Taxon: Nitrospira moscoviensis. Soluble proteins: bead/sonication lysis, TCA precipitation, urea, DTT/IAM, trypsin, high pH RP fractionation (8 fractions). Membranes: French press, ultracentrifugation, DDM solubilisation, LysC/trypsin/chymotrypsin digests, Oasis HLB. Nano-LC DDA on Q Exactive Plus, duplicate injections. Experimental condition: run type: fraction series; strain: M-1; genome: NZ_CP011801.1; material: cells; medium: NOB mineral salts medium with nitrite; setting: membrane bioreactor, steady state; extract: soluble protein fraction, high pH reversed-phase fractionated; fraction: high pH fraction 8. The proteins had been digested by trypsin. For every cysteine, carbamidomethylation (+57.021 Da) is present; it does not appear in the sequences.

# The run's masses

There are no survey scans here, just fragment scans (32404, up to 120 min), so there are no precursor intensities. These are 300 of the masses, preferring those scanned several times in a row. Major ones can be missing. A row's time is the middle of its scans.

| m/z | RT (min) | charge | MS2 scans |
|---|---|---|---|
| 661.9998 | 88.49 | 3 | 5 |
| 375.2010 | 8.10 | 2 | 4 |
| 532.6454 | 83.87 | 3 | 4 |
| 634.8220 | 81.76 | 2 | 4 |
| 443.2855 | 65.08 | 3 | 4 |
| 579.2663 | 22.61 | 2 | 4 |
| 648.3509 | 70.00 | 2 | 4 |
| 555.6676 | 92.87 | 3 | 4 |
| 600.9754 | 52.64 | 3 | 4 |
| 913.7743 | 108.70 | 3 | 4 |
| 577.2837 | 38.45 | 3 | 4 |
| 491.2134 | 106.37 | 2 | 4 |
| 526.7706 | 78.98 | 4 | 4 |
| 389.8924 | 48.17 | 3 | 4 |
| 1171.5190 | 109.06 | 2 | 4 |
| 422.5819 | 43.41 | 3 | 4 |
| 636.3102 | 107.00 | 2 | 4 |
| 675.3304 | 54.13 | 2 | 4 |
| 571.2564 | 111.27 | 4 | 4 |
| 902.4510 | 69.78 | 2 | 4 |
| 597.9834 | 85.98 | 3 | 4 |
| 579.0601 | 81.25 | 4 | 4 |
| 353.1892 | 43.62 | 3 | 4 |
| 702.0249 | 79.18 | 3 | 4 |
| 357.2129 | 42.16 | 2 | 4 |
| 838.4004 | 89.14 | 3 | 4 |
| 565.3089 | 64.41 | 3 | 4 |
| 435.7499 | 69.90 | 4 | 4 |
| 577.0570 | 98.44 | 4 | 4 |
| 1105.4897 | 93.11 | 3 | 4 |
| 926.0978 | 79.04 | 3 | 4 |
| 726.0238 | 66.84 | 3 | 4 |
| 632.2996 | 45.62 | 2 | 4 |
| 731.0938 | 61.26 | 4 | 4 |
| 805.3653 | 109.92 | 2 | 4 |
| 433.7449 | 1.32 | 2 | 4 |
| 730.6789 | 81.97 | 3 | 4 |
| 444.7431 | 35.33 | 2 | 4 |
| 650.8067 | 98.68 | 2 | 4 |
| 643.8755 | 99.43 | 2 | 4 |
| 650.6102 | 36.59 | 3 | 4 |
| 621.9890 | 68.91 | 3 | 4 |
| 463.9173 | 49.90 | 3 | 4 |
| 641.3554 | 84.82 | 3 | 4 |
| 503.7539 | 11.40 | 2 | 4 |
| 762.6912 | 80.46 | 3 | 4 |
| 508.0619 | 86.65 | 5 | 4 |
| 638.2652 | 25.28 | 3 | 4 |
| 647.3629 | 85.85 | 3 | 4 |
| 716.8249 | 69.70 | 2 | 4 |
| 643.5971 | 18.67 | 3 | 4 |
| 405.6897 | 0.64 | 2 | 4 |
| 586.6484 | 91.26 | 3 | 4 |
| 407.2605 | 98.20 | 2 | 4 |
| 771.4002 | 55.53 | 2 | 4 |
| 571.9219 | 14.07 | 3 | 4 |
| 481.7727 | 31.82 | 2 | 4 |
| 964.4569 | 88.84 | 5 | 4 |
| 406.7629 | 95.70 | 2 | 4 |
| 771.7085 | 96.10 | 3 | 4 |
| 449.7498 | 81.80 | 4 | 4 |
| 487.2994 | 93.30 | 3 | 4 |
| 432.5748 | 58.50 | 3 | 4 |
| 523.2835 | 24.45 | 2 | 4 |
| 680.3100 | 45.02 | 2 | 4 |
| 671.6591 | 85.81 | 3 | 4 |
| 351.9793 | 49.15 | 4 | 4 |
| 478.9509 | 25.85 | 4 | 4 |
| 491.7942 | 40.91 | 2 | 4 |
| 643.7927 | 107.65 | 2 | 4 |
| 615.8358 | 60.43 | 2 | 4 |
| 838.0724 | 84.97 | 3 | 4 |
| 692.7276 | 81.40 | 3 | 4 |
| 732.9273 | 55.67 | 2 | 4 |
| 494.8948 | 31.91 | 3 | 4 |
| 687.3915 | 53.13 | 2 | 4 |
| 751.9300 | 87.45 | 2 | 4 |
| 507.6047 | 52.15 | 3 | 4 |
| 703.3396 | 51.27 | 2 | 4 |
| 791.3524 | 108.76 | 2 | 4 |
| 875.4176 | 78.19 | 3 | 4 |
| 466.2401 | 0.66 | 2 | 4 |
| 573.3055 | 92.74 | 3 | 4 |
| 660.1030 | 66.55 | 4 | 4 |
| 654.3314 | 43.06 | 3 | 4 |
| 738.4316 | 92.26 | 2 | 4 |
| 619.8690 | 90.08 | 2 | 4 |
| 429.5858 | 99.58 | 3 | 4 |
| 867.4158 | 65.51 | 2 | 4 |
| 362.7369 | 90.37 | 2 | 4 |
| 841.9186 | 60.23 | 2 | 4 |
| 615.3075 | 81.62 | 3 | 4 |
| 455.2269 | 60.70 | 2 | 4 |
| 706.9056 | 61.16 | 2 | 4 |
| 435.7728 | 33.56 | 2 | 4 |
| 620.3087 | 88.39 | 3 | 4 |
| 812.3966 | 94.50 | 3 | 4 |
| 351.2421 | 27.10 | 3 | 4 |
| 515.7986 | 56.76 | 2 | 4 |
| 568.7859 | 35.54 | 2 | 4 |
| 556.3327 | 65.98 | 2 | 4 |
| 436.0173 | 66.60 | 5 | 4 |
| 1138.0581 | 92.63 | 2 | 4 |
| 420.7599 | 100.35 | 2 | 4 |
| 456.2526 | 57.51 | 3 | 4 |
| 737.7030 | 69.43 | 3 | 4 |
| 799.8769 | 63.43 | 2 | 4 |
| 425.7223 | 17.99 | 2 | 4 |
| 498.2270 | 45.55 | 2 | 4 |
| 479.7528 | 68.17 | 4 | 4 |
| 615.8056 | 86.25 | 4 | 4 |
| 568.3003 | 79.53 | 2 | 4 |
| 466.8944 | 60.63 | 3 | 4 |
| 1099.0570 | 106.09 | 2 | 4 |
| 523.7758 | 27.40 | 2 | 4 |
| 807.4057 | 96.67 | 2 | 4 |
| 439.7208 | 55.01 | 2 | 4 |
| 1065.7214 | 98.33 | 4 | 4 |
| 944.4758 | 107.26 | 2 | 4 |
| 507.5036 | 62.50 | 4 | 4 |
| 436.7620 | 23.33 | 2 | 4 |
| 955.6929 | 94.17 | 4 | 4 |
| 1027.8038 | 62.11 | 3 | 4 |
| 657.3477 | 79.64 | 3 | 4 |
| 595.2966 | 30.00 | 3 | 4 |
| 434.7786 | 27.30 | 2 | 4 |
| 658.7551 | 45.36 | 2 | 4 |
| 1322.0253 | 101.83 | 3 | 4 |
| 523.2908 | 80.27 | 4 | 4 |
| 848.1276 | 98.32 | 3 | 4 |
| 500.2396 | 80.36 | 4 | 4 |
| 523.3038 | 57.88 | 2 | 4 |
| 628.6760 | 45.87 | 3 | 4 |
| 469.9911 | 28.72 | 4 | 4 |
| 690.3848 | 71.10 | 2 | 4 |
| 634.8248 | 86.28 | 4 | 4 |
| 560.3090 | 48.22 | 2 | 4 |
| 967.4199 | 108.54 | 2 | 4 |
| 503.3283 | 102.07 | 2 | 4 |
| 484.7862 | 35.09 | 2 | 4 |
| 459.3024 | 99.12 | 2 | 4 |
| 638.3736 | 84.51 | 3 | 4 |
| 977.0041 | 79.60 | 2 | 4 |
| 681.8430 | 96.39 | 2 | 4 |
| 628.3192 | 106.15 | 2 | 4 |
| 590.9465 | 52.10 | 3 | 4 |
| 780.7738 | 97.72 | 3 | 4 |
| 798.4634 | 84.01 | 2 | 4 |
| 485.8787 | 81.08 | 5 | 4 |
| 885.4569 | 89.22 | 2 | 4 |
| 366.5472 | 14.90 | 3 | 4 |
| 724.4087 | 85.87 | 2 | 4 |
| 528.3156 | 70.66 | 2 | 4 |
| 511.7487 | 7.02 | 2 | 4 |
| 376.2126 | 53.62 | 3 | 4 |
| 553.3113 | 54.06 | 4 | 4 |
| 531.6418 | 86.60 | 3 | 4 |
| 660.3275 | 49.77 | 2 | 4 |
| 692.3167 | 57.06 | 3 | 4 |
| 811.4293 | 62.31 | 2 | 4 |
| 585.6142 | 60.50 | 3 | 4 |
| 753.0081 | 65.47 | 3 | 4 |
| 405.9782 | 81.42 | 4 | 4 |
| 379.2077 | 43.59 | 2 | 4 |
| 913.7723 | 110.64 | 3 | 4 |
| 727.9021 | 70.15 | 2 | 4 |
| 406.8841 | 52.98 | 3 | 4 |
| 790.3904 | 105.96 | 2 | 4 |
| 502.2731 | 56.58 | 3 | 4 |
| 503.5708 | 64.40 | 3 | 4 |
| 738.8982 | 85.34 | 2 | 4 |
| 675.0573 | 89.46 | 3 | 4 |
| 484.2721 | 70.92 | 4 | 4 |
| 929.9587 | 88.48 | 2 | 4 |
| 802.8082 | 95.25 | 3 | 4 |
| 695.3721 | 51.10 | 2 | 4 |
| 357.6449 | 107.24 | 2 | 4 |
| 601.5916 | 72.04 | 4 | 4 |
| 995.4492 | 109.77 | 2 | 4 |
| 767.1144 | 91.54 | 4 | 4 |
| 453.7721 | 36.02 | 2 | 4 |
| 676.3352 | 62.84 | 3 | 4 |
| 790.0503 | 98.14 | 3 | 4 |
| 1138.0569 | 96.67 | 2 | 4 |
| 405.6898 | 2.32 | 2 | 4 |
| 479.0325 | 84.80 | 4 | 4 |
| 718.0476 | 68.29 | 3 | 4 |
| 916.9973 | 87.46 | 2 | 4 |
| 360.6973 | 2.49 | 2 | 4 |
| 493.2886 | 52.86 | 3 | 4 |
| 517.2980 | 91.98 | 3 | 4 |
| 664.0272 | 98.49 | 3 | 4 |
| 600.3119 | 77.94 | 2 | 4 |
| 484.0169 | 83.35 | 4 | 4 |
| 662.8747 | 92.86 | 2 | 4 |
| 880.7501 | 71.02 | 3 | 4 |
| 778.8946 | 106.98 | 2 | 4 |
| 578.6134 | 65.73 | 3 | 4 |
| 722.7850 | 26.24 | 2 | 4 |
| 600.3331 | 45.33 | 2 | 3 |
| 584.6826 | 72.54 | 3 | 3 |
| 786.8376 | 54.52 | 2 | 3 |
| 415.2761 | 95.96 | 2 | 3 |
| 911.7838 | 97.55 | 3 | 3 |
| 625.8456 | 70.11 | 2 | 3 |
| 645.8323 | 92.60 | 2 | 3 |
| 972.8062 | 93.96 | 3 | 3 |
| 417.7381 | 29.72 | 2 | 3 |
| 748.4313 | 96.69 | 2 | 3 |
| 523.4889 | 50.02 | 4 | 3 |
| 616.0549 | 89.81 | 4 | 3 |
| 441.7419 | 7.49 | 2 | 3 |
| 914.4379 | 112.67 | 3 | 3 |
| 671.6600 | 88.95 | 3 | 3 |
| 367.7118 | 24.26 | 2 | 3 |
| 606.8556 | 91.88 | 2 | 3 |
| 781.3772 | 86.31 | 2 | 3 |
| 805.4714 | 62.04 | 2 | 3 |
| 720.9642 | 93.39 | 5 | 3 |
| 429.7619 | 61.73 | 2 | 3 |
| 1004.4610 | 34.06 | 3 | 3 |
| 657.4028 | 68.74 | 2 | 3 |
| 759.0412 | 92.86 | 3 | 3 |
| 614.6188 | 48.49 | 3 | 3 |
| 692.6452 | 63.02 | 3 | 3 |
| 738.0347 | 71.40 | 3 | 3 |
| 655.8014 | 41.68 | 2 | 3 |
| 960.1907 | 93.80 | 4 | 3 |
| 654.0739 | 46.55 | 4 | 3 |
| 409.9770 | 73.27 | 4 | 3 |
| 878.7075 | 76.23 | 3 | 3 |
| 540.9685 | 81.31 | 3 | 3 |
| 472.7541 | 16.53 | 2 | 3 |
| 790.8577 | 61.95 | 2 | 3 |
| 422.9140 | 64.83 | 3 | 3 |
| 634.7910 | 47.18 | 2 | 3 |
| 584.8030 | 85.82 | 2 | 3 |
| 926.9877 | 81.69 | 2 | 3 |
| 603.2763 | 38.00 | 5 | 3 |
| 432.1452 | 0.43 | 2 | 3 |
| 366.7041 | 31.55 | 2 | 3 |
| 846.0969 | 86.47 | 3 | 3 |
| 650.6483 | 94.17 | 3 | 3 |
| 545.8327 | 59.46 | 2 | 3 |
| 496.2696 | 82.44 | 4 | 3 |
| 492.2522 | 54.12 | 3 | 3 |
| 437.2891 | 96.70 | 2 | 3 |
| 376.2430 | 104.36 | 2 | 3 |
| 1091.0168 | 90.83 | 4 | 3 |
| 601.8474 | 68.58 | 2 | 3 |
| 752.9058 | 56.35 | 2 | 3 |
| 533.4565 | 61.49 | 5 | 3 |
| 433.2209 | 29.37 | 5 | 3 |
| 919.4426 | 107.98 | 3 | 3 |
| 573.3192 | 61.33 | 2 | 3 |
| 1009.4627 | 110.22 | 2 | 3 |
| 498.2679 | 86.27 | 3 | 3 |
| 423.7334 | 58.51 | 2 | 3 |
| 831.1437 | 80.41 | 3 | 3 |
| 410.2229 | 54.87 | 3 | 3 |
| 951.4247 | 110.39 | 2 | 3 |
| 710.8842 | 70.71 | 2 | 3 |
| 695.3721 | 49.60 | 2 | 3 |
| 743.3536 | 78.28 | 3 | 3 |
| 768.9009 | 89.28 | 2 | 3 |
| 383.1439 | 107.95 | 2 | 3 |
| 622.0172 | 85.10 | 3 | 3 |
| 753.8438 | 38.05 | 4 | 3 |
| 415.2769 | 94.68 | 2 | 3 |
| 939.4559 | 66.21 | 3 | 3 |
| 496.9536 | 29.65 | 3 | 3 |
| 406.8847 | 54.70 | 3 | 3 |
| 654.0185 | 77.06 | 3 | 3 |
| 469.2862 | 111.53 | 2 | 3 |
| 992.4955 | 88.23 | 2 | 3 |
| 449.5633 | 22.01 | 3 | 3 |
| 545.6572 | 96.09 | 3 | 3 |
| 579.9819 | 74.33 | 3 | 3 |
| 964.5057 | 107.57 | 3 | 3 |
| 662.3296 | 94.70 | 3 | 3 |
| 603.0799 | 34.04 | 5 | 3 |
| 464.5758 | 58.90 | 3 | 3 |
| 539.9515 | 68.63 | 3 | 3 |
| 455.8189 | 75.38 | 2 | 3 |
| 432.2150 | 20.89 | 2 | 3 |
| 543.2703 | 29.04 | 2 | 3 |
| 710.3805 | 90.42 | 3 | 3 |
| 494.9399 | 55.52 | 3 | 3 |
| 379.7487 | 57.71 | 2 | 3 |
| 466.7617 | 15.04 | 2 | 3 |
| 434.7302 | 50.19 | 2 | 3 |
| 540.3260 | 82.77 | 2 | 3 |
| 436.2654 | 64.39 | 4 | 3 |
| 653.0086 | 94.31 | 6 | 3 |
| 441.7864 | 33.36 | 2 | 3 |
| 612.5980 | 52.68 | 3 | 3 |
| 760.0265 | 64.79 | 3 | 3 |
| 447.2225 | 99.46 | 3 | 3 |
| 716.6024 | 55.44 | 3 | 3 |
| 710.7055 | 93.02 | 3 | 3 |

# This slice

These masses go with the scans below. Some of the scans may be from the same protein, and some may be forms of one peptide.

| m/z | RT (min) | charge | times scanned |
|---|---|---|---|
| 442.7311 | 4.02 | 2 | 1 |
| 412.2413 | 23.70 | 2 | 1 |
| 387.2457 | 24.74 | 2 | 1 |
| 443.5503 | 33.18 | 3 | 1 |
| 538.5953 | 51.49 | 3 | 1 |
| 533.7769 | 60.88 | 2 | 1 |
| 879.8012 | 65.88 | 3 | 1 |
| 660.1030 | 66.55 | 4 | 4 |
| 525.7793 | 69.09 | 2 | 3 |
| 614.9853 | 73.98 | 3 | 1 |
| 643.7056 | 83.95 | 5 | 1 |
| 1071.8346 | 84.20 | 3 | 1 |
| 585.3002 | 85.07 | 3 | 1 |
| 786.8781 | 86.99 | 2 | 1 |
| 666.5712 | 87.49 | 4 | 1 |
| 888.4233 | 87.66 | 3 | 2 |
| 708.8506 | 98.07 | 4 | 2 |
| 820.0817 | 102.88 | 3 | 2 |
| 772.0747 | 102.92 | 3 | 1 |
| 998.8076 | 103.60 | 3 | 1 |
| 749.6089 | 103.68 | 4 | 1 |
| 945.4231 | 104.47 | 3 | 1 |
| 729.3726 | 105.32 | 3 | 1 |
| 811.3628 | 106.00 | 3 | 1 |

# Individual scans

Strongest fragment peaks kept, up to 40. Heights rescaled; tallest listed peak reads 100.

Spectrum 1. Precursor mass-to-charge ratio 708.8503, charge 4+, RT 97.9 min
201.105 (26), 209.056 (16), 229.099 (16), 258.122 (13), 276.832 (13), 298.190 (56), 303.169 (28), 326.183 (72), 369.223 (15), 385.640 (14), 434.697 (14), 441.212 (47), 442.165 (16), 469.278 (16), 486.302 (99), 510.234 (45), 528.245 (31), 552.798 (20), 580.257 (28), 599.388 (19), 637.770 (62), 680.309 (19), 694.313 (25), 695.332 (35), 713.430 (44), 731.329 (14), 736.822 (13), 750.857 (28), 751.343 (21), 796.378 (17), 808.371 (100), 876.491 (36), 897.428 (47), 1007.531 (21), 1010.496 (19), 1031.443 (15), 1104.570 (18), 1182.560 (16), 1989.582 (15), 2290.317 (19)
Rank 1: GRWEMAHYQDLLDIPMYNIPTIR (99%)
Source protein: Putative Tn7-like transposition protein C (NITMOv2_0118, A0A0K2G6J0)
Identified fragments: {"internal PM-CO": 201.105, "internal PM": 229.099, "b7 2+": 434.697, "y4-NH3": 469.278, "y4": 486.302, "y9 2+": 552.798, "b9 2+": 580.257, "y5": 599.388, "b10 2+": 637.770, "b11 2+": 694.313, "y6": 713.430, "b6": 731.329, "b12 2+": 750.857, "b13 2+": 808.371, "y7": 876.491, "y8": 1007.531, "b8": 1031.443}

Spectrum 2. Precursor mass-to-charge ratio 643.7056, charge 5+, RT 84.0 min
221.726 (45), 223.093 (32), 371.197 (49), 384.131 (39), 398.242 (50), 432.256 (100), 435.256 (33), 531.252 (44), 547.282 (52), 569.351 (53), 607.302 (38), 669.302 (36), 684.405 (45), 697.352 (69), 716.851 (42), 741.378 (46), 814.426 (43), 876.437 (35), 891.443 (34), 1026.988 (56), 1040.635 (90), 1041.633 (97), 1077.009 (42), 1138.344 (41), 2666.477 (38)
Rank 1: EYEKHPFPFQQLVWVHMDCPPDGSLR via the M+2 peak (60%)
Source protein: Putative Tn7-like transposition protein C (NITMOv2_0118, A0A0K2G6J0), if the peptide is right
Identified fragments: {"y7 2+": 371.197, "internal HMD": 384.131, "y4": 432.256, "y5": 547.282, "b5-H2O": 669.302, "y7": 741.378}

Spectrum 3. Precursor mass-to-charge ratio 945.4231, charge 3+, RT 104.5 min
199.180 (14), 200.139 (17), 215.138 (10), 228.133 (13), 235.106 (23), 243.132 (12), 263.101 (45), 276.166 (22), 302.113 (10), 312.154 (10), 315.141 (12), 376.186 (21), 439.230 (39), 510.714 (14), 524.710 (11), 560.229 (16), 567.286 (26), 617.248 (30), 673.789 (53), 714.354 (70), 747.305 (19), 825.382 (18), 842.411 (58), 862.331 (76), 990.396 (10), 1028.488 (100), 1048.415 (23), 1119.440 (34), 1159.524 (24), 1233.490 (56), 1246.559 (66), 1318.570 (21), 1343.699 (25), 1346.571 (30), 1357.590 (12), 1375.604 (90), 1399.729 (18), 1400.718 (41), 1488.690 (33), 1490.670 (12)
Rank 1: MDRNTEDWANLIESMWQFQYTR (99%)
Source protein: Putative Tn7-like transposition protein C (NITMOv2_0118, A0A0K2G6J0)
Identified fragments: {"internal NL-CO": 200.139, "internal IE-CO": 215.138, "internal NL": 228.133, "internal IE": 243.132, "y2": 276.166, "internal DW": 302.113, "internal WQ": 315.141, "y3": 439.230, "b8 2+": 524.710, "b9 2+": 560.229, "y4": 567.286, "b10 2+": 617.248, "b11 2+": 673.789, "y5": 714.354, "b6": 747.305, "y6-NH3": 825.382, "y6": 842.411, "b7": 862.331, "y7": 1028.488, "b8": 1048.415, "b9": 1119.440, "y8": 1159.524, "b10": 1233.490, "y9": 1246.559, "a11": 1318.570, "b11": 1346.571, "y10-H2O": 1357.590, "y10": 1375.604, "y11": 1488.690}

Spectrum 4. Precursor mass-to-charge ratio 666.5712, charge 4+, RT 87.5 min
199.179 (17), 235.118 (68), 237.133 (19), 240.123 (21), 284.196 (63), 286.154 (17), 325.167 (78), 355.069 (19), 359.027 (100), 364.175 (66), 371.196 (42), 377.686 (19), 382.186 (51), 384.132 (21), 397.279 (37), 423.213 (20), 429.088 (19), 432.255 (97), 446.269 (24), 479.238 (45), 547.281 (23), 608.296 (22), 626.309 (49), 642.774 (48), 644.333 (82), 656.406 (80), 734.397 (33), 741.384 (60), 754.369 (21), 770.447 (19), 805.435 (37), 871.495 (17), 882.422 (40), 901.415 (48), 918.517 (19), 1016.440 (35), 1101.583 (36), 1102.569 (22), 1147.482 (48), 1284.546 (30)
Rank 1: HPFPFQQLVWVHMDCPPDGSLR (99%)
Source protein: Putative Tn7-like transposition protein C (NITMOv2_0118, A0A0K2G6J0)
Identified fragments: {"b2": 235.118, "internal VH": 237.133, "b4 2+": 240.123, "internal VW": 286.154, "b3-H2O": 364.175, "y7 2+": 371.196, "b6 2+": 377.686, "b3": 382.186, "internal HMD": 384.132, "internal WVH": 423.213, "y4": 432.255, "b4": 479.238, "y5": 547.281, "b5-H2O": 608.296, "b5": 626.309, "y11 2+": 642.774, "y6": 644.333, "y7": 741.384, "b6": 754.369, "b7": 882.422, "y8": 901.415, "y9": 1016.440, "y10": 1147.482, "y11": 1284.546}

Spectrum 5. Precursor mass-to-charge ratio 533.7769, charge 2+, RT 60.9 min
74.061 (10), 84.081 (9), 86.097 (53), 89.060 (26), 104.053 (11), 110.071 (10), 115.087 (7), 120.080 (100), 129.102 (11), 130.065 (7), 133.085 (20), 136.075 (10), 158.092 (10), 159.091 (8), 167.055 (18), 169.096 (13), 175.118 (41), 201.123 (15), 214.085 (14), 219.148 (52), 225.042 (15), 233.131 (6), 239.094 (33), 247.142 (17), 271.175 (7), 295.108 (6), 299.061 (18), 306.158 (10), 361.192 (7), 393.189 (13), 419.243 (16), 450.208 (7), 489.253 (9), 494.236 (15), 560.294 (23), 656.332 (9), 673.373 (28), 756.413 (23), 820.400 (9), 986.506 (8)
Rank 1: VFM[Oxidation]LAQWR (99%)
Source protein: Putative Tn7-like transposition protein C (NITMOv2_0118, A0A0K2G6J0)
Identified fragments: {"immonium L/I": 86.097, "immonium M": 104.053, "immonium F": 120.080, "y1-NH3": 158.092, "immonium W": 159.091, "y1": 175.118, "a2": 219.148, "b2": 247.142, "internal FM[Oxidation]": 295.108, "y2": 361.192, "y3": 489.253, "y4": 560.294, "y5": 673.373, "y6-CH4SO": 756.413, "y6": 820.400}

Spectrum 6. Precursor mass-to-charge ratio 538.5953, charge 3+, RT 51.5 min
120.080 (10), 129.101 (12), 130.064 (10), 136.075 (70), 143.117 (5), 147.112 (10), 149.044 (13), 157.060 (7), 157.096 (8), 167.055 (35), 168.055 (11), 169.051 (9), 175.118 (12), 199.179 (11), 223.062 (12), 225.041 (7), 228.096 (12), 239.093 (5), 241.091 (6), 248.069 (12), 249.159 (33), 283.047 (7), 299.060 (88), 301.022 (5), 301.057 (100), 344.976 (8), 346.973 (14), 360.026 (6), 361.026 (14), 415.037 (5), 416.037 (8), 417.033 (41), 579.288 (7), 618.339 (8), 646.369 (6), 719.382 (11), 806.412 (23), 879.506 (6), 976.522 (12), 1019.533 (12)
Rank 1: YLSCAPSSAHVFFK (60%)
Source protein: Glycosyltransferase (NITMOv2_4084, A0A0K2GIN6), if the peptide is right
Identified fragments: {"immonium F": 120.080, "y1-H2O": 129.101, "immonium Y": 136.075, "y1": 147.112, "a2": 249.159, "y9": 1019.533}

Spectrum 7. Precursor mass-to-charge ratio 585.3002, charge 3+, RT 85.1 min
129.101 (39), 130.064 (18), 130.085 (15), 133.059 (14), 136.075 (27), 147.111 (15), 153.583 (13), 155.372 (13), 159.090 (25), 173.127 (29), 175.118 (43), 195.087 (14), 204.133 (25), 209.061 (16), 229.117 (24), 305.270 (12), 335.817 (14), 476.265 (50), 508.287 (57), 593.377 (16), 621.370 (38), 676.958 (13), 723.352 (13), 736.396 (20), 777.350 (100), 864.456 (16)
Rank 1: HGVTLIDQIGEDIGMR (99%)
Source protein: Glycosyltransferase (NITMOv2_4084, A0A0K2GIN6)
Identified fragments: {"y2 2+": 153.583, "y1": 175.118, "b2": 195.087, "internal ID": 229.117, "y4": 476.265, "b5": 508.287, "a6": 593.377, "b6": 621.370, "b7": 736.396, "y7": 777.350, "b8": 864.456}

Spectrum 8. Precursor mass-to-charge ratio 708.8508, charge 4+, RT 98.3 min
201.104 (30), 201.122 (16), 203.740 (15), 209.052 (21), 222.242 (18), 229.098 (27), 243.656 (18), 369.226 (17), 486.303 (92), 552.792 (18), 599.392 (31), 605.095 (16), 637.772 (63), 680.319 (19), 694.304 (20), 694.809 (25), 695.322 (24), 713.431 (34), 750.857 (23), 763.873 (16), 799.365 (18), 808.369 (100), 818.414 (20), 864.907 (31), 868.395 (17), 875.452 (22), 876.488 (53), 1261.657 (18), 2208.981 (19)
Same precursor as scan 1 and at about the same time. Shared peaks include scan 1's b11 2+, b12 2+, b13 2+, y4, y5, y6, y7 and y9 2+.
Rank 1: GRWEMAHYQDLLDIPMYNIPTIR (90%)
Source protein: Putative Tn7-like transposition protein C (NITMOv2_0118, A0A0K2G6J0)
Identified fragments: {"y4 2+": 243.656, "y4": 486.303, "y9 2+": 552.792, "y5": 599.392, "b10 2+": 637.772, "b11 2+": 694.304, "b11 2+ iso1": 694.809, "y6": 713.431, "b12 2+": 750.857, "b13-H2O 2+": 799.365, "b13 2+": 808.369, "b14 2+": 864.907, "b7": 868.395, "y7": 876.488}

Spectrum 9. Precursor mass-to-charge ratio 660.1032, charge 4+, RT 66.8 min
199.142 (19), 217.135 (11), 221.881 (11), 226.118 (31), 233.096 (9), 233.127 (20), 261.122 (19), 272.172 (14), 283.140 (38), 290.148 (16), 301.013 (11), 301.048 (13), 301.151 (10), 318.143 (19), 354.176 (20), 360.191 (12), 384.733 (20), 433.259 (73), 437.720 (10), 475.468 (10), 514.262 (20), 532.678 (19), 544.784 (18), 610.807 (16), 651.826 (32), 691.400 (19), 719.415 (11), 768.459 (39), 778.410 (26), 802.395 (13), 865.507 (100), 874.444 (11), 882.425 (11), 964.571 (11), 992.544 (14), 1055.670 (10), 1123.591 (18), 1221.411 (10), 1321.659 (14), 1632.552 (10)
Rank 1: MLGLHGHQLTMTPQGAVPPTGPLGVK (60%)
Source protein: Iron-sulfur cluster carrier protein (NITMOv2_0339, A0A0K2G844), if the peptide is right
Identified fragments: {"a2": 217.135, "internal PQ": 226.118, "internal TM": 233.096, "internal PQG": 283.140, "internal PQGA": 354.176, "y8 2+": 384.733, "y9 2+": 433.259, "b8 2+": 437.720, "b10 2+": 544.784, "b12-H2O 2+": 651.826, "y8": 768.459, "y9": 865.507, "y10": 964.571}

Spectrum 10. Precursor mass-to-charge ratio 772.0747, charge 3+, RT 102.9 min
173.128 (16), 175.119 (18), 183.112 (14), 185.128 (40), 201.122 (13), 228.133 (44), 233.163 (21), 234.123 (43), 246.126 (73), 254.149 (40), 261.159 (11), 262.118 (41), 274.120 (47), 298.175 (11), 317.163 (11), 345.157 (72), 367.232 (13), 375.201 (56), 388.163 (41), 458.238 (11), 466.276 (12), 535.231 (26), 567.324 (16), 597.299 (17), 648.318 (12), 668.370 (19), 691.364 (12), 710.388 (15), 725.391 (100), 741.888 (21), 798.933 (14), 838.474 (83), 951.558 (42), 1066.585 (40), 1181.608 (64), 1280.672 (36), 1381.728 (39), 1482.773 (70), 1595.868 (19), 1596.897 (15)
Rank 1: ALCLNFITTVDDILGTTYRK (99%)
Source protein: Putative Tn7-like transposition protein C (NITMOv2_0118, A0A0K2G6J0)
Identified fragments: {"internal TV-CO": 173.128, "internal TV-H2O": 183.112, "b2": 185.128, "internal TV": 201.122, "internal LN": 228.133, "internal FI-CO": 233.163, "internal NF-CO": 234.123, "internal LC-CO": 246.126, "internal FI": 261.159, "internal NF": 262.118, "internal LC": 274.120, "a3": 317.163, "b3": 345.157, "internal LNF": 375.201, "internal CLN": 388.163, "b4": 458.238, "y3": 466.276, "internal CLNF": 535.231, "y4": 567.324, "y5": 668.370, "y12 2+": 691.364, "y6": 725.391, "y13 2+": 741.888, "y7": 838.474, "y8": 951.558, "y9": 1066.585, "y10": 1181.608, "y11": 1280.672, "y12": 1381.728, "y13": 1482.773, "y14": 1595.868}

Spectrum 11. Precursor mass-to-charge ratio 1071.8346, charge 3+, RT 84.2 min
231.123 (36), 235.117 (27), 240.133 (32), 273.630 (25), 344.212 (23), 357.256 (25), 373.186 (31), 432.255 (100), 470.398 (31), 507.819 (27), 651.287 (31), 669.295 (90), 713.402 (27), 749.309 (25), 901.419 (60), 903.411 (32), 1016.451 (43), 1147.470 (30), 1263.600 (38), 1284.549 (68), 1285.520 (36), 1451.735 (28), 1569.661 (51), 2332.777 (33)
Rank 1: EYEKHPFPFQQLVWVHMDCPPDGSLR via the M+1 peak (60%)
Source protein: Putative Tn7-like transposition protein C (NITMOv2_0118, A0A0K2G6J0), if the peptide is right
Identified fragments: {"internal HP": 235.117, "internal PFQ": 373.186, "y4": 432.255, "b5-H2O": 669.295, "internal PFQQLV": 713.402, "y8": 901.419, "y9": 1016.451, "y10": 1147.470, "y21 2+": 1263.600, "y11": 1284.549}

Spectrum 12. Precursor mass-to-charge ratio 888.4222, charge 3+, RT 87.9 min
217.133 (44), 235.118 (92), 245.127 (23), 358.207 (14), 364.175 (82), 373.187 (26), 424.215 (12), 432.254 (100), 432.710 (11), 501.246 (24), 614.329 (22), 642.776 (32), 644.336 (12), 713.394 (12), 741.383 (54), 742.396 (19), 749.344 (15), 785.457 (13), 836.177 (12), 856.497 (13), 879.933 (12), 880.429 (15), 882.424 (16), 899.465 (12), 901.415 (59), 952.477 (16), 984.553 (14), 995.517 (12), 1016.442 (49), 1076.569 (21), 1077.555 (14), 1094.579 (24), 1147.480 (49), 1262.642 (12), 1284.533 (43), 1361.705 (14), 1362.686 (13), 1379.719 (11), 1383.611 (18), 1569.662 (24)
The same neutral mass as scan 4, in a different charge state and at about the same time. Shared peaks include that scan's y4, y6, y7, y8, y9, y10, y11 and y11 2+.
Rank 1: HPFPFQQLVWVHMDCPPDGSLR (99%)
Source protein: Putative Tn7-like transposition protein C (NITMOv2_0118, A0A0K2G6J0)
Identified fragments: {"internal PF-CO": 217.133, "b2": 235.118, "internal PF": 245.127, "y3-NH3": 358.207, "b3-H2O": 364.175, "internal PFQ": 373.187, "y4": 432.254, "b7-H2O 2+": 432.710, "internal PFQQ": 501.246, "internal PFQQL": 614.329, "y11 2+": 642.776, "y6": 644.336, "internal PFQQLV": 713.394, "y7": 741.383, "b7": 882.424, "y8": 901.415, "b8": 995.517, "y9": 1016.442, "b9-H2O": 1076.569, "b9-NH3": 1077.555, "b9": 1094.579, "y10": 1147.480, "b10-H2O": 1262.642, "y11": 1284.533, "b11-H2O": 1361.705, "b11-NH3": 1362.686, "b11": 1379.719, "y12": 1383.611}

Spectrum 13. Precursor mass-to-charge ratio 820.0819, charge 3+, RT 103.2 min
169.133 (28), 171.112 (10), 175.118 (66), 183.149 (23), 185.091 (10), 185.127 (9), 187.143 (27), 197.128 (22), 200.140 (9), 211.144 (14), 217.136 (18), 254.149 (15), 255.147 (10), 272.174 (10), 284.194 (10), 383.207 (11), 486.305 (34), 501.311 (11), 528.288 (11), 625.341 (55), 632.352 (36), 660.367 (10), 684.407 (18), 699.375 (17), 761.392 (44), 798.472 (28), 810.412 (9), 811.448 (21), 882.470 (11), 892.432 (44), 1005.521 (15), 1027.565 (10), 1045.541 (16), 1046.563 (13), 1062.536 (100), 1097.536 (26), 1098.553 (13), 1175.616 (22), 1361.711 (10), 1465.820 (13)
Rank 1: WKGPMDVSPVWLGLMEMNVIR (90%)
Source protein: Iron-sulfur cluster carrier protein (NITMOv2_0339, A0A0K2G844)
Identified fragments: {"internal PV-CO": 169.133, "internal LG": 171.112, "y1": 175.118, "internal SP": 185.091, "internal PV": 197.128, "internal LGL": 284.194, "internal PVW": 383.207, "y4": 501.311, "y5": 632.352, "y6": 761.392, "y7": 892.432, "y8": 1005.521, "y9": 1062.536, "b10": 1097.536, "y10": 1175.616}

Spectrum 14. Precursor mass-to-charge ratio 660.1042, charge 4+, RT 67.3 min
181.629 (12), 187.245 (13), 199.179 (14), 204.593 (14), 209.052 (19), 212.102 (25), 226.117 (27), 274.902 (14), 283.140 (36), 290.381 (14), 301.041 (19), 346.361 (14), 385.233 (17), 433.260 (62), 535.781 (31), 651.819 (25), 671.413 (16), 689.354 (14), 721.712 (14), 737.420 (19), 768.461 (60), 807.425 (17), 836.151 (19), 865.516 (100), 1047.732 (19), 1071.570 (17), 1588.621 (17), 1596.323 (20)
Rank 1: MLGLHGHQLTMTPQGAVPPTGPLGVK (60%)
Source protein: Iron-sulfur cluster carrier protein (NITMOv2_0339, A0A0K2G844), if the peptide is right
Identified fragments: {"internal PQ": 226.117, "internal PQG": 283.140, "y9 2+": 433.260, "b10-H2O 2+": 535.781, "b12-H2O 2+": 651.819, "y7": 671.413, "y8": 768.461, "y9": 865.516}

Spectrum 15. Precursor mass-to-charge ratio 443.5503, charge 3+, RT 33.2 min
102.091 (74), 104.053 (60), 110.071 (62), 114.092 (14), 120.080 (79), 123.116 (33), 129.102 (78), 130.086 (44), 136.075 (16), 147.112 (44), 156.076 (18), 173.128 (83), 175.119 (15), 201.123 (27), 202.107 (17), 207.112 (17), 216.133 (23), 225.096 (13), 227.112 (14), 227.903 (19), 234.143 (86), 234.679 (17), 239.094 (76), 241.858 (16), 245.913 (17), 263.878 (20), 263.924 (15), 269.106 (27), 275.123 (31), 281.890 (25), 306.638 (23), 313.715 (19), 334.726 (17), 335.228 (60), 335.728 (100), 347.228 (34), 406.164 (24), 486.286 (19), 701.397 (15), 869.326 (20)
Rank 1: MHHSFDNLLSK (99%)
Source protein: Glycosyltransferase (NITMOv2_4084, A0A0K2GIN6)
Identified fragments: {"immonium M": 104.053, "immonium H": 110.071, "immonium F": 120.080, "y1-H2O": 129.102, "y1-NH3": 130.086, "y1": 147.112, "y2-H2O": 216.133, "y2": 234.143, "b2": 269.106, "y3": 347.228, "b3": 406.164, "b7": 869.326}

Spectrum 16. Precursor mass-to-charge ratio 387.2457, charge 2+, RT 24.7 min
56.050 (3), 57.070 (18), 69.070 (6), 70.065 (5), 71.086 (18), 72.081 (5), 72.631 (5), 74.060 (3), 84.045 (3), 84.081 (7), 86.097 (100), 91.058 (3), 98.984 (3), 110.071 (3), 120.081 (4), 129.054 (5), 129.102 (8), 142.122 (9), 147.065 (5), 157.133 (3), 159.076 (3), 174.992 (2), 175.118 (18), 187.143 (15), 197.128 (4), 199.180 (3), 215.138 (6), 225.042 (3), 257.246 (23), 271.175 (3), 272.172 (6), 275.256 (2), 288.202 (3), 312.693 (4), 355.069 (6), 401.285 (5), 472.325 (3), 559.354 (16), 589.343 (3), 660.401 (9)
Rank 1: ITSALIR (99%)
Source protein: Putative Tn7-like transposition protein C (NITMOv2_0118, A0A0K2G6J0)
Identified fragments: {"immonium T": 74.060, "immonium L/I": 86.097, "internal SA": 159.076, "y1": 175.118, "a2": 187.143, "b2-H2O": 197.128, "b2": 215.138, "y2-NH3": 271.175, "y2": 288.202, "y3": 401.285, "y4": 472.325, "y5": 559.354, "y6": 660.401}

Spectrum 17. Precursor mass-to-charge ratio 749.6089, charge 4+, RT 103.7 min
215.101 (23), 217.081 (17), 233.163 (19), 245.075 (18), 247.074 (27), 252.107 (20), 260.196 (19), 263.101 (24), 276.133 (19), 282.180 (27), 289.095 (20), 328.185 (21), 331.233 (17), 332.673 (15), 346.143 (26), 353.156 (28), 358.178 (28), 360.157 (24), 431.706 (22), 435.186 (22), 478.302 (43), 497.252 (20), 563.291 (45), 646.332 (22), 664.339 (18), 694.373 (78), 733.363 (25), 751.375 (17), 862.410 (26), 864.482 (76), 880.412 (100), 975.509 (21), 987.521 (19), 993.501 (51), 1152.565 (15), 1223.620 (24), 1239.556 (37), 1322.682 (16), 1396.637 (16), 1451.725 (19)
Rank 1: HNTPITSELMDVLFDECQGITDFAIK via the M+1 peak (99%)
Source protein: Putative Tn7-like transposition protein C (NITMOv2_0118, A0A0K2G6J0)
Identified fragments: {"internal DV": 215.101, "internal SE": 217.081, "internal DE": 245.075, "internal MD": 247.074, "b2": 252.107, "y2": 260.196, "internal FD": 263.101, "internal CQ": 289.095, "internal DVL": 328.185, "y3": 331.233, "b6 2+": 332.673, "internal MDV": 346.143, "b3": 353.156, "internal LMD": 360.157, "b8-H2O 2+": 431.706, "internal TDFA": 435.186, "y4": 478.302, "b9 2+": 497.252, "b5": 563.291, "b6-H2O": 646.332, "b6": 664.339, "y6": 694.373, "b7-H2O": 733.363, "b7": 751.375, "b8-H2O": 862.410, "y8": 864.482, "b8": 880.412, "y9-NH3": 975.509, "b9": 993.501, "y10": 1152.565, "b11": 1239.556, "y12": 1396.637, "b13": 1451.725}

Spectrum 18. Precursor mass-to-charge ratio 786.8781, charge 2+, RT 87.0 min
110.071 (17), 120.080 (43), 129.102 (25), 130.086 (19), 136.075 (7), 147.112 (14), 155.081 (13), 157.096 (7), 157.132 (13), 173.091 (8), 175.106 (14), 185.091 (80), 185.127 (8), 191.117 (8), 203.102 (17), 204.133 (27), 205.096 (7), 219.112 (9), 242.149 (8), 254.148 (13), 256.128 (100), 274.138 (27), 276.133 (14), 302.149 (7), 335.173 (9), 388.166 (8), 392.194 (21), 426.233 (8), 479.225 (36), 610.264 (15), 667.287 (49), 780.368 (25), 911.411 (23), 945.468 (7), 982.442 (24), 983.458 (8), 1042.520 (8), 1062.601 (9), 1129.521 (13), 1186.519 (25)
Rank 1: TTALGFAMIGMSGMGK (99%)
Source protein: Putative Tn7-like transposition protein C (NITMOv2_0118, A0A0K2G6J0)
Identified fragments: {"immonium F": 120.080, "y1-H2O": 129.102, "y1-NH3": 130.086, "y1": 147.112, "internal TA-H2O": 155.081, "internal AL-CO": 157.132, "internal TA": 173.091, "a2": 175.106, "b2-H2O": 185.091, "internal AL": 185.127, "internal FA-CO": 191.117, "b2": 203.102, "y2": 204.133, "internal GF": 205.096, "internal FA": 219.112, "internal ALG": 242.149, "b3-H2O": 256.128, "b3": 274.138, "internal GFA": 276.133, "internal MIG": 302.149, "y3": 335.173, "y4": 392.194, "b5-H2O": 426.233, "y5": 479.225, "y6": 610.264, "y7": 667.287, "y8": 780.368, "y9": 911.411, "y10": 982.442, "y11": 1129.521}

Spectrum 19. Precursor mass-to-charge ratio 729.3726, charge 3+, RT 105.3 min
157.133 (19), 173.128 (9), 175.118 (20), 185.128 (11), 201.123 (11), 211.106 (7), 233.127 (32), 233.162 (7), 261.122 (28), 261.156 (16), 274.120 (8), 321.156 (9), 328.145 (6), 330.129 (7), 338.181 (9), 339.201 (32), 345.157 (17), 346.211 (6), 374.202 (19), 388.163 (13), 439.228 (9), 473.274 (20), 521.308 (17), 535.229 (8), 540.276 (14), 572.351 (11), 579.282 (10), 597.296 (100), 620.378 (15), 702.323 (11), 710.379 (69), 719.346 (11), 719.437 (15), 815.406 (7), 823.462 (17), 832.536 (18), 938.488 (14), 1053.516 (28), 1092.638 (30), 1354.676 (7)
Relative to scan 10, the neutral mass is about 128.11 Da lighter. Shared peaks include scan 10's b2 and b3. Moved by the same mass: scan 10's y4 to 439.228 (y3 here), y5 to 540.276 (y4 here), y6 to 597.296 (y5 here), y7 to 710.379 (y6 here), y8 to 823.462 (y7 here).
Rank 1: ALCLNFITTVDDILGTTYR (99%)
Source protein: Putative Tn7-like transposition protein C (NITMOv2_0118, A0A0K2G6J0)
Identified fragments: {"a2": 157.133, "internal TV-CO": 173.128, "y1": 175.118, "b2": 185.128, "internal TV": 201.123, "internal LC": 274.120, "y2-NH3": 321.156, "internal VDD": 330.129, "y2": 338.181, "b3": 345.157, "internal CLN": 388.163, "y3": 439.228, "internal CLNF": 535.229, "y4": 540.276, "y5-H2O": 579.282, "y5": 597.296, "b6-NH3": 702.323, "y6": 710.379, "b6": 719.346, "b7-NH3": 815.406, "y7": 823.462, "y8": 938.488, "y9": 1053.516, "y12": 1354.676}

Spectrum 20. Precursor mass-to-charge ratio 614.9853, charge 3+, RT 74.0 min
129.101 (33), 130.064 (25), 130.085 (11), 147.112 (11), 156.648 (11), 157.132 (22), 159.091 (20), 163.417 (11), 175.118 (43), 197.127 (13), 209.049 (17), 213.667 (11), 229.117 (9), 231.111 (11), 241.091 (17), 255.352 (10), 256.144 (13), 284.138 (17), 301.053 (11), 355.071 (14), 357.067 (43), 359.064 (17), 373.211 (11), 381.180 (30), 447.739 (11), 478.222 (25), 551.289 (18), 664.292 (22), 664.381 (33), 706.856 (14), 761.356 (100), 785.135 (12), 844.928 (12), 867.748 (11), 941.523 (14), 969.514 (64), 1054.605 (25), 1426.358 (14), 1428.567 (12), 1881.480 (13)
Rank 1: RPAPELFTGIPWSTDR (90%)
Source protein: Glycosyltransferase (NITMOv2_4084, A0A0K2GIN6)
Identified fragments: {"immonium W": 159.091, "y1": 175.118, "internal PW-CO": 256.144, "internal PW": 284.138, "y6 2+": 381.180, "b8-H2O 2+": 447.739, "y4": 478.222, "b5": 551.289, "y5": 664.292, "b6": 664.381, "y6": 761.356, "b9": 969.514}

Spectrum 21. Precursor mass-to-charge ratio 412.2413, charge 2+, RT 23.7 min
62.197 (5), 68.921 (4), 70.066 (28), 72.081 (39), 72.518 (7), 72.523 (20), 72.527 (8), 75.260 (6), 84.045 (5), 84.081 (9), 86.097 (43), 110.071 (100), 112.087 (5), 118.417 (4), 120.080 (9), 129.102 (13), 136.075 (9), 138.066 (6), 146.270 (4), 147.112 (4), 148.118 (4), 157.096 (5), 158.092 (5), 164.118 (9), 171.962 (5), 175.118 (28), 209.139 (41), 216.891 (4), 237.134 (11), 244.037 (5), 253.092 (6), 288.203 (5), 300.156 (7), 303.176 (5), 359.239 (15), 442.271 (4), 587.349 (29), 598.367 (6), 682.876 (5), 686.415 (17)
Rank 1: HVLDALR (99%)
Source protein: Putative Tn7-like transposition protein C (NITMOv2_0118, A0A0K2G6J0)
Identified fragments: {"immonium V": 72.081, "immonium L/I": 86.097, "immonium H": 110.071, "immonium R-NH3": 112.087, "y1-NH3": 158.092, "y1": 175.118, "a2": 209.139, "b2": 237.134, "y2": 288.203, "internal LDA": 300.156, "y3": 359.239, "y5": 587.349, "y6": 686.415}

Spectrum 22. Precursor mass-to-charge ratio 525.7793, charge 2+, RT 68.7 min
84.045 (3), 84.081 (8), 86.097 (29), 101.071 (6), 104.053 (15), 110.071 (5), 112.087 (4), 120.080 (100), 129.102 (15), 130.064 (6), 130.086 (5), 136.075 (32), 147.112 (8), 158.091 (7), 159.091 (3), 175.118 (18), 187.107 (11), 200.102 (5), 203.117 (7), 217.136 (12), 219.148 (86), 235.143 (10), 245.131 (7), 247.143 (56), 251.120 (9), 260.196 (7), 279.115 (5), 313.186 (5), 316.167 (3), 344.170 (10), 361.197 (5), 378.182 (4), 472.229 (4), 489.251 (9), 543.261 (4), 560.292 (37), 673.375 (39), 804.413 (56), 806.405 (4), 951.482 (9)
Compared with scan 5, the neutral mass is about 16.00 Da lighter. The peaks in common include scan 5's b2, y1, y2, y3, y4 and y5. Moved by the same mass: scan 5's y6 to 804.413.
Rank 1: VFMLAQWR (99%)
Source protein: Putative Tn7-like transposition protein C (NITMOv2_0118, A0A0K2G6J0)
Identified fragments: {"immonium Q-NH3": 84.045, "immonium L/I": 86.097, "immonium Q": 101.071, "immonium M": 104.053, "immonium R-NH3": 112.087, "immonium F": 120.080, "y1-NH3": 158.091, "immonium W": 159.091, "y1": 175.118, "internal AQ": 200.102, "internal ML-CO": 217.136, "a2": 219.148, "internal ML": 245.131, "b2": 247.143, "internal FM-CO": 251.120, "internal FM": 279.115, "internal LAQ": 313.186, "internal MLA": 316.167, "y2-NH3": 344.170, "y2": 361.197, "b3": 378.182, "y3-NH3": 472.229, "y3": 489.251, "y4-NH3": 543.261, "y4": 560.292, "y5": 673.375, "y6": 804.413, "y7": 951.482}

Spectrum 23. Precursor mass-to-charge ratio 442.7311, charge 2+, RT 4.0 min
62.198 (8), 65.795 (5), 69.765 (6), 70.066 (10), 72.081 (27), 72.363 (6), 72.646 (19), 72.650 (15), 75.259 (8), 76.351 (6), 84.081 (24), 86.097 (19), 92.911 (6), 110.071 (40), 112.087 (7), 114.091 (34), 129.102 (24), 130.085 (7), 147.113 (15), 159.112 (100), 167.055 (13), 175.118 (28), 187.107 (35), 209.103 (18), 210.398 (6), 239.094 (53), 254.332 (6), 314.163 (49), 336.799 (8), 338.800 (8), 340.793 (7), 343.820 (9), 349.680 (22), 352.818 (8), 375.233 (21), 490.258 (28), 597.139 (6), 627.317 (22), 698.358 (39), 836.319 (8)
Rank 1: SVAHDSLR (99%)
Source protein: Putative Tn7-like transposition protein C (NITMOv2_0118, A0A0K2G6J0)
Identified fragments: {"immonium V": 72.081, "immonium L/I": 86.097, "immonium H": 110.071, "immonium R-NH3": 112.087, "a2": 159.112, "y1": 175.118, "b2": 187.107, "internal AH": 209.103, "y5 2+": 314.163, "y6 2+": 349.680, "y3": 375.233, "y4": 490.258, "y5": 627.317, "y6": 698.358}

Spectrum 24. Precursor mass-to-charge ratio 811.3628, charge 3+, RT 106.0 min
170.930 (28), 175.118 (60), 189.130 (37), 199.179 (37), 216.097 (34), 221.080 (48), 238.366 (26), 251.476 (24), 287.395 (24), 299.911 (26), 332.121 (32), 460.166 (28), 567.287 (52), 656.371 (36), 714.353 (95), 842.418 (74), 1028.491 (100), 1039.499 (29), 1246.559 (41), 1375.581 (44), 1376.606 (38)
Relative to scan 3, the neutral mass is about 402.18 Da lighter. The peaks in common include that scan's y4, y5, y6, y7 and y9.
Rank 1: NTEDWANLIESMWQFQYTR (90%)
Source protein: Putative Tn7-like transposition protein C (NITMOv2_0118, A0A0K2G6J0)
Identified fragments: {"y1": 175.118, "b2": 216.097, "b4": 460.166, "y4": 567.287, "y5": 714.353, "y6": 842.418, "y7": 1028.491, "y9": 1246.559}

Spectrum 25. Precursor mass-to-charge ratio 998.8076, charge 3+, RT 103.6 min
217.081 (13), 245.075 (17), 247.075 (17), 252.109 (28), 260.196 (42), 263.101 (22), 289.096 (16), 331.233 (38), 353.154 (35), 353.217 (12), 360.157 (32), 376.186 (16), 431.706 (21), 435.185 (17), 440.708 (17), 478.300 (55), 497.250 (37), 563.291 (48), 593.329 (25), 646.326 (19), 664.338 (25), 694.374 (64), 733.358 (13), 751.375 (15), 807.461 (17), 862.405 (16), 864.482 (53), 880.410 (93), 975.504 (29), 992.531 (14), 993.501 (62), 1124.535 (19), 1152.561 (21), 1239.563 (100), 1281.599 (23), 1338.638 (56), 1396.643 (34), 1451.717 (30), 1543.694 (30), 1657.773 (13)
Rank 1: HNTPITSELMDVLFDECQGITDFAIK (99%)
Source protein: Putative Tn7-like transposition protein C (NITMOv2_0118, A0A0K2G6J0)
Identified fragments: {"internal SE": 217.081, "internal DE": 245.075, "internal MD": 247.075, "b2": 252.109, "y2": 260.196, "internal FD": 263.101, "internal CQ": 289.096, "y3": 331.233, "b3": 353.154, "internal LMD": 360.157, "b7 2+": 376.186, "b8-H2O 2+": 431.706, "internal TDFA": 435.185, "b8 2+": 440.708, "y4": 478.300, "b9 2+": 497.250, "b5": 563.291, "y5": 593.329, "b6-H2O": 646.326, "b6": 664.338, "y6": 694.374, "b7-H2O": 733.358, "b7": 751.375, "y7": 807.461, "b8-H2O": 862.405, "y8": 864.482, "b8": 880.410, "b9-H2O": 975.504, "y9": 992.531, "b9": 993.501, "b10": 1124.535, "y10": 1152.561, "b11": 1239.563, "y11": 1281.599, "b12": 1338.638, "y12": 1396.643, "b13": 1451.717, "y13": 1543.694}

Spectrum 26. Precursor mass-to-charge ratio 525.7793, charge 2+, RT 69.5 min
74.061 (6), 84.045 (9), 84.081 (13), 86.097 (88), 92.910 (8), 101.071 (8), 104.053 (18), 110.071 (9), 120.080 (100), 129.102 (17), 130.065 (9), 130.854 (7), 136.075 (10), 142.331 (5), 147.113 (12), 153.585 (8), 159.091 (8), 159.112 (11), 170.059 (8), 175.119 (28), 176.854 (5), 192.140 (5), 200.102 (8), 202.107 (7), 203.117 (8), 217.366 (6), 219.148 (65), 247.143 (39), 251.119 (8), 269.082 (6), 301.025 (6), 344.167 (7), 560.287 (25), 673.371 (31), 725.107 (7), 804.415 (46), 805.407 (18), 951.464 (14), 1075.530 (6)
Same precursor as scan 22. Shared peaks include that scan's b2, y1, y4, y5, y6 and y7.
Rank 1: VFMLAQWR (99%)
Source protein: Putative Tn7-like transposition protein C (NITMOv2_0118, A0A0K2G6J0)
Identified fragments: {"immonium Q-NH3": 84.045, "immonium L/I": 86.097, "immonium Q": 101.071, "immonium M": 104.053, "immonium F": 120.080, "immonium W": 159.091, "y1": 175.119, "internal AQ": 200.102, "a2": 219.148, "b2": 247.143, "y2-NH3": 344.167, "y4": 560.287, "y5": 673.371, "y6": 804.415, "y7": 951.464}

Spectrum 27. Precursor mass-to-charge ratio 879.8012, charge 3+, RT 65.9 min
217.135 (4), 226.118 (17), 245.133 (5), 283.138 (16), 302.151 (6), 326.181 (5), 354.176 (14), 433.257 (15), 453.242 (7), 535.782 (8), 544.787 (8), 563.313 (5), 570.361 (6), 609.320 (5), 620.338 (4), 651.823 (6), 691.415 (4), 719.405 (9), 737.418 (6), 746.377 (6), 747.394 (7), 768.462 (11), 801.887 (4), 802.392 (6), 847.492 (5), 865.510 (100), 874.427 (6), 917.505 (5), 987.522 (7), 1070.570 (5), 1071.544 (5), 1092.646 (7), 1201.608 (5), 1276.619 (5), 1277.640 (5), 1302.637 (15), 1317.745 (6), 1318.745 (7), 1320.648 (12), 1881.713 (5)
Rank 1: MLGLHGHQLTMTPQGAVPPTGPLGVK (99%)
Source protein: Iron-sulfur cluster carrier protein (NITMOv2_0339, A0A0K2G844)
Identified fragments: {"a2": 217.135, "internal PQ": 226.118, "b2": 245.133, "internal PQG": 283.138, "b3": 302.151, "internal PQGA": 354.176, "y9 2+": 433.257, "internal PQGAV": 453.242, "b10-H2O 2+": 535.782, "b10 2+": 544.787, "y6": 570.361, "b6": 609.320, "b12-H2O 2+": 651.823, "b7": 746.377, "y8": 768.462, "b15 2+": 801.887, "b15 2+ iso1": 802.392, "y9-H2O": 847.492, "y9": 865.510, "b8": 874.427, "b9": 987.522, "b10-H2O": 1070.570, "b10-NH3": 1071.544, "y12": 1092.646, "b11-H2O": 1201.608, "b12-H2O": 1302.637, "y14": 1317.745, "y14 iso1": 1318.745, "b12": 1320.648}

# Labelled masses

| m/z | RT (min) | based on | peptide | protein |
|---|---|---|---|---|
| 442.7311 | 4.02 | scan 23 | SVAHDSLR | Putative Tn7-like transposition protein C (A0A0K2G6J0) |
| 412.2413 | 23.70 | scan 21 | HVLDALR | Putative Tn7-like transposition protein C (A0A0K2G6J0) |
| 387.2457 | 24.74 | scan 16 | ITSALIR | Putative Tn7-like transposition protein C (A0A0K2G6J0) |
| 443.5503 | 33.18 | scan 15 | MHHSFDNLLSK | Glycosyltransferase (A0A0K2GIN6) |
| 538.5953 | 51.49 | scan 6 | YLSCAPSSAHVFFK (uncertain) | Glycosyltransferase (A0A0K2GIN6), if the peptide is right |
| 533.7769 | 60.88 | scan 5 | VFM[Oxidation]LAQWR | Putative Tn7-like transposition protein C (A0A0K2G6J0) |
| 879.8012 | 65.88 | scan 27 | MLGLHGHQLTMTPQGAVPPTGPLGVK | Iron-sulfur cluster carrier protein (A0A0K2G844) |
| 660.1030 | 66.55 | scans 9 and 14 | MLGLHGHQLTMTPQGAVPPTGPLGVK (uncertain) | Iron-sulfur cluster carrier protein (A0A0K2G844), if the peptide is right |
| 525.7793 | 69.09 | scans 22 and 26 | VFMLAQWR | Putative Tn7-like transposition protein C (A0A0K2G6J0) |
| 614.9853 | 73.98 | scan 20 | RPAPELFTGIPWSTDR | Glycosyltransferase (A0A0K2GIN6) |
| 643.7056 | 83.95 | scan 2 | EYEKHPFPFQQLVWVHMDCPPDGSLR via the M+2 peak (uncertain) | Putative Tn7-like transposition protein C (A0A0K2G6J0), if the peptide is right |
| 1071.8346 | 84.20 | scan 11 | EYEKHPFPFQQLVWVHMDCPPDGSLR via the M+1 peak (uncertain) | Putative Tn7-like transposition protein C (A0A0K2G6J0), if the peptide is right |
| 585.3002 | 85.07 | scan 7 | HGVTLIDQIGEDIGMR | Glycosyltransferase (A0A0K2GIN6) |
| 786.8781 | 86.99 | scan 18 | TTALGFAMIGMSGMGK | Putative Tn7-like transposition protein C (A0A0K2G6J0) |
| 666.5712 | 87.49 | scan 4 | HPFPFQQLVWVHMDCPPDGSLR | Putative Tn7-like transposition protein C (A0A0K2G6J0) |
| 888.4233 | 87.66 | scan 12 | HPFPFQQLVWVHMDCPPDGSLR | Putative Tn7-like transposition protein C (A0A0K2G6J0) |
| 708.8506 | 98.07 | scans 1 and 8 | GRWEMAHYQDLLDIPMYNIPTIR | Putative Tn7-like transposition protein C (A0A0K2G6J0) |
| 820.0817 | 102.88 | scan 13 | WKGPMDVSPVWLGLMEMNVIR | Iron-sulfur cluster carrier protein (A0A0K2G844) |
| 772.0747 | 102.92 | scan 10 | ALCLNFITTVDDILGTTYRK | Putative Tn7-like transposition protein C (A0A0K2G6J0) |
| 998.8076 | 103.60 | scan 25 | HNTPITSELMDVLFDECQGITDFAIK | Putative Tn7-like transposition protein C (A0A0K2G6J0) |
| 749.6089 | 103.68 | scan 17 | HNTPITSELMDVLFDECQGITDFAIK via the M+1 peak | Putative Tn7-like transposition protein C (A0A0K2G6J0) |
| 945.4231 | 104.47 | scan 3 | MDRNTEDWANLIESMWQFQYTR | Putative Tn7-like transposition protein C (A0A0K2G6J0) |
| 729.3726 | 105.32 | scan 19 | ALCLNFITTVDDILGTTYR | Putative Tn7-like transposition protein C (A0A0K2G6J0) |
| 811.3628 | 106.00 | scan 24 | NTEDWANLIESMWQFQYTR | Putative Tn7-like transposition protein C (A0A0K2G6J0) |

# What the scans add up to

- Scans 1, 3, 4, 5, 8, 10, 12, 16, 17, 18, 19, 21, 22, 23, 24, 25 and 26: 12 peptides of Putative Tn7-like transposition protein C (NITMOv2_0118, A0A0K2G6J0). These scans cover residues 14-36, 138-153, 176-217, 312-367, 376-390 and 394-400 of its 530 residues. Scans 2 and 11 may belong here too.
- Scans 7, 15 and 20: 3 peptides of Glycosyltransferase (NITMOv2_4084, A0A0K2GIN6). These scans cover residues 89-115 and 164-179 of its 250 residues. Scan 6 may belong here too.
- Scans 13 and 27: 2 peptides of Iron-sulfur cluster carrier protein (NITMOv2_0339, A0A0K2G844). These scans cover residues 90-115 and 131-151 of its 308 residues. Scans 9 and 14 may belong here too.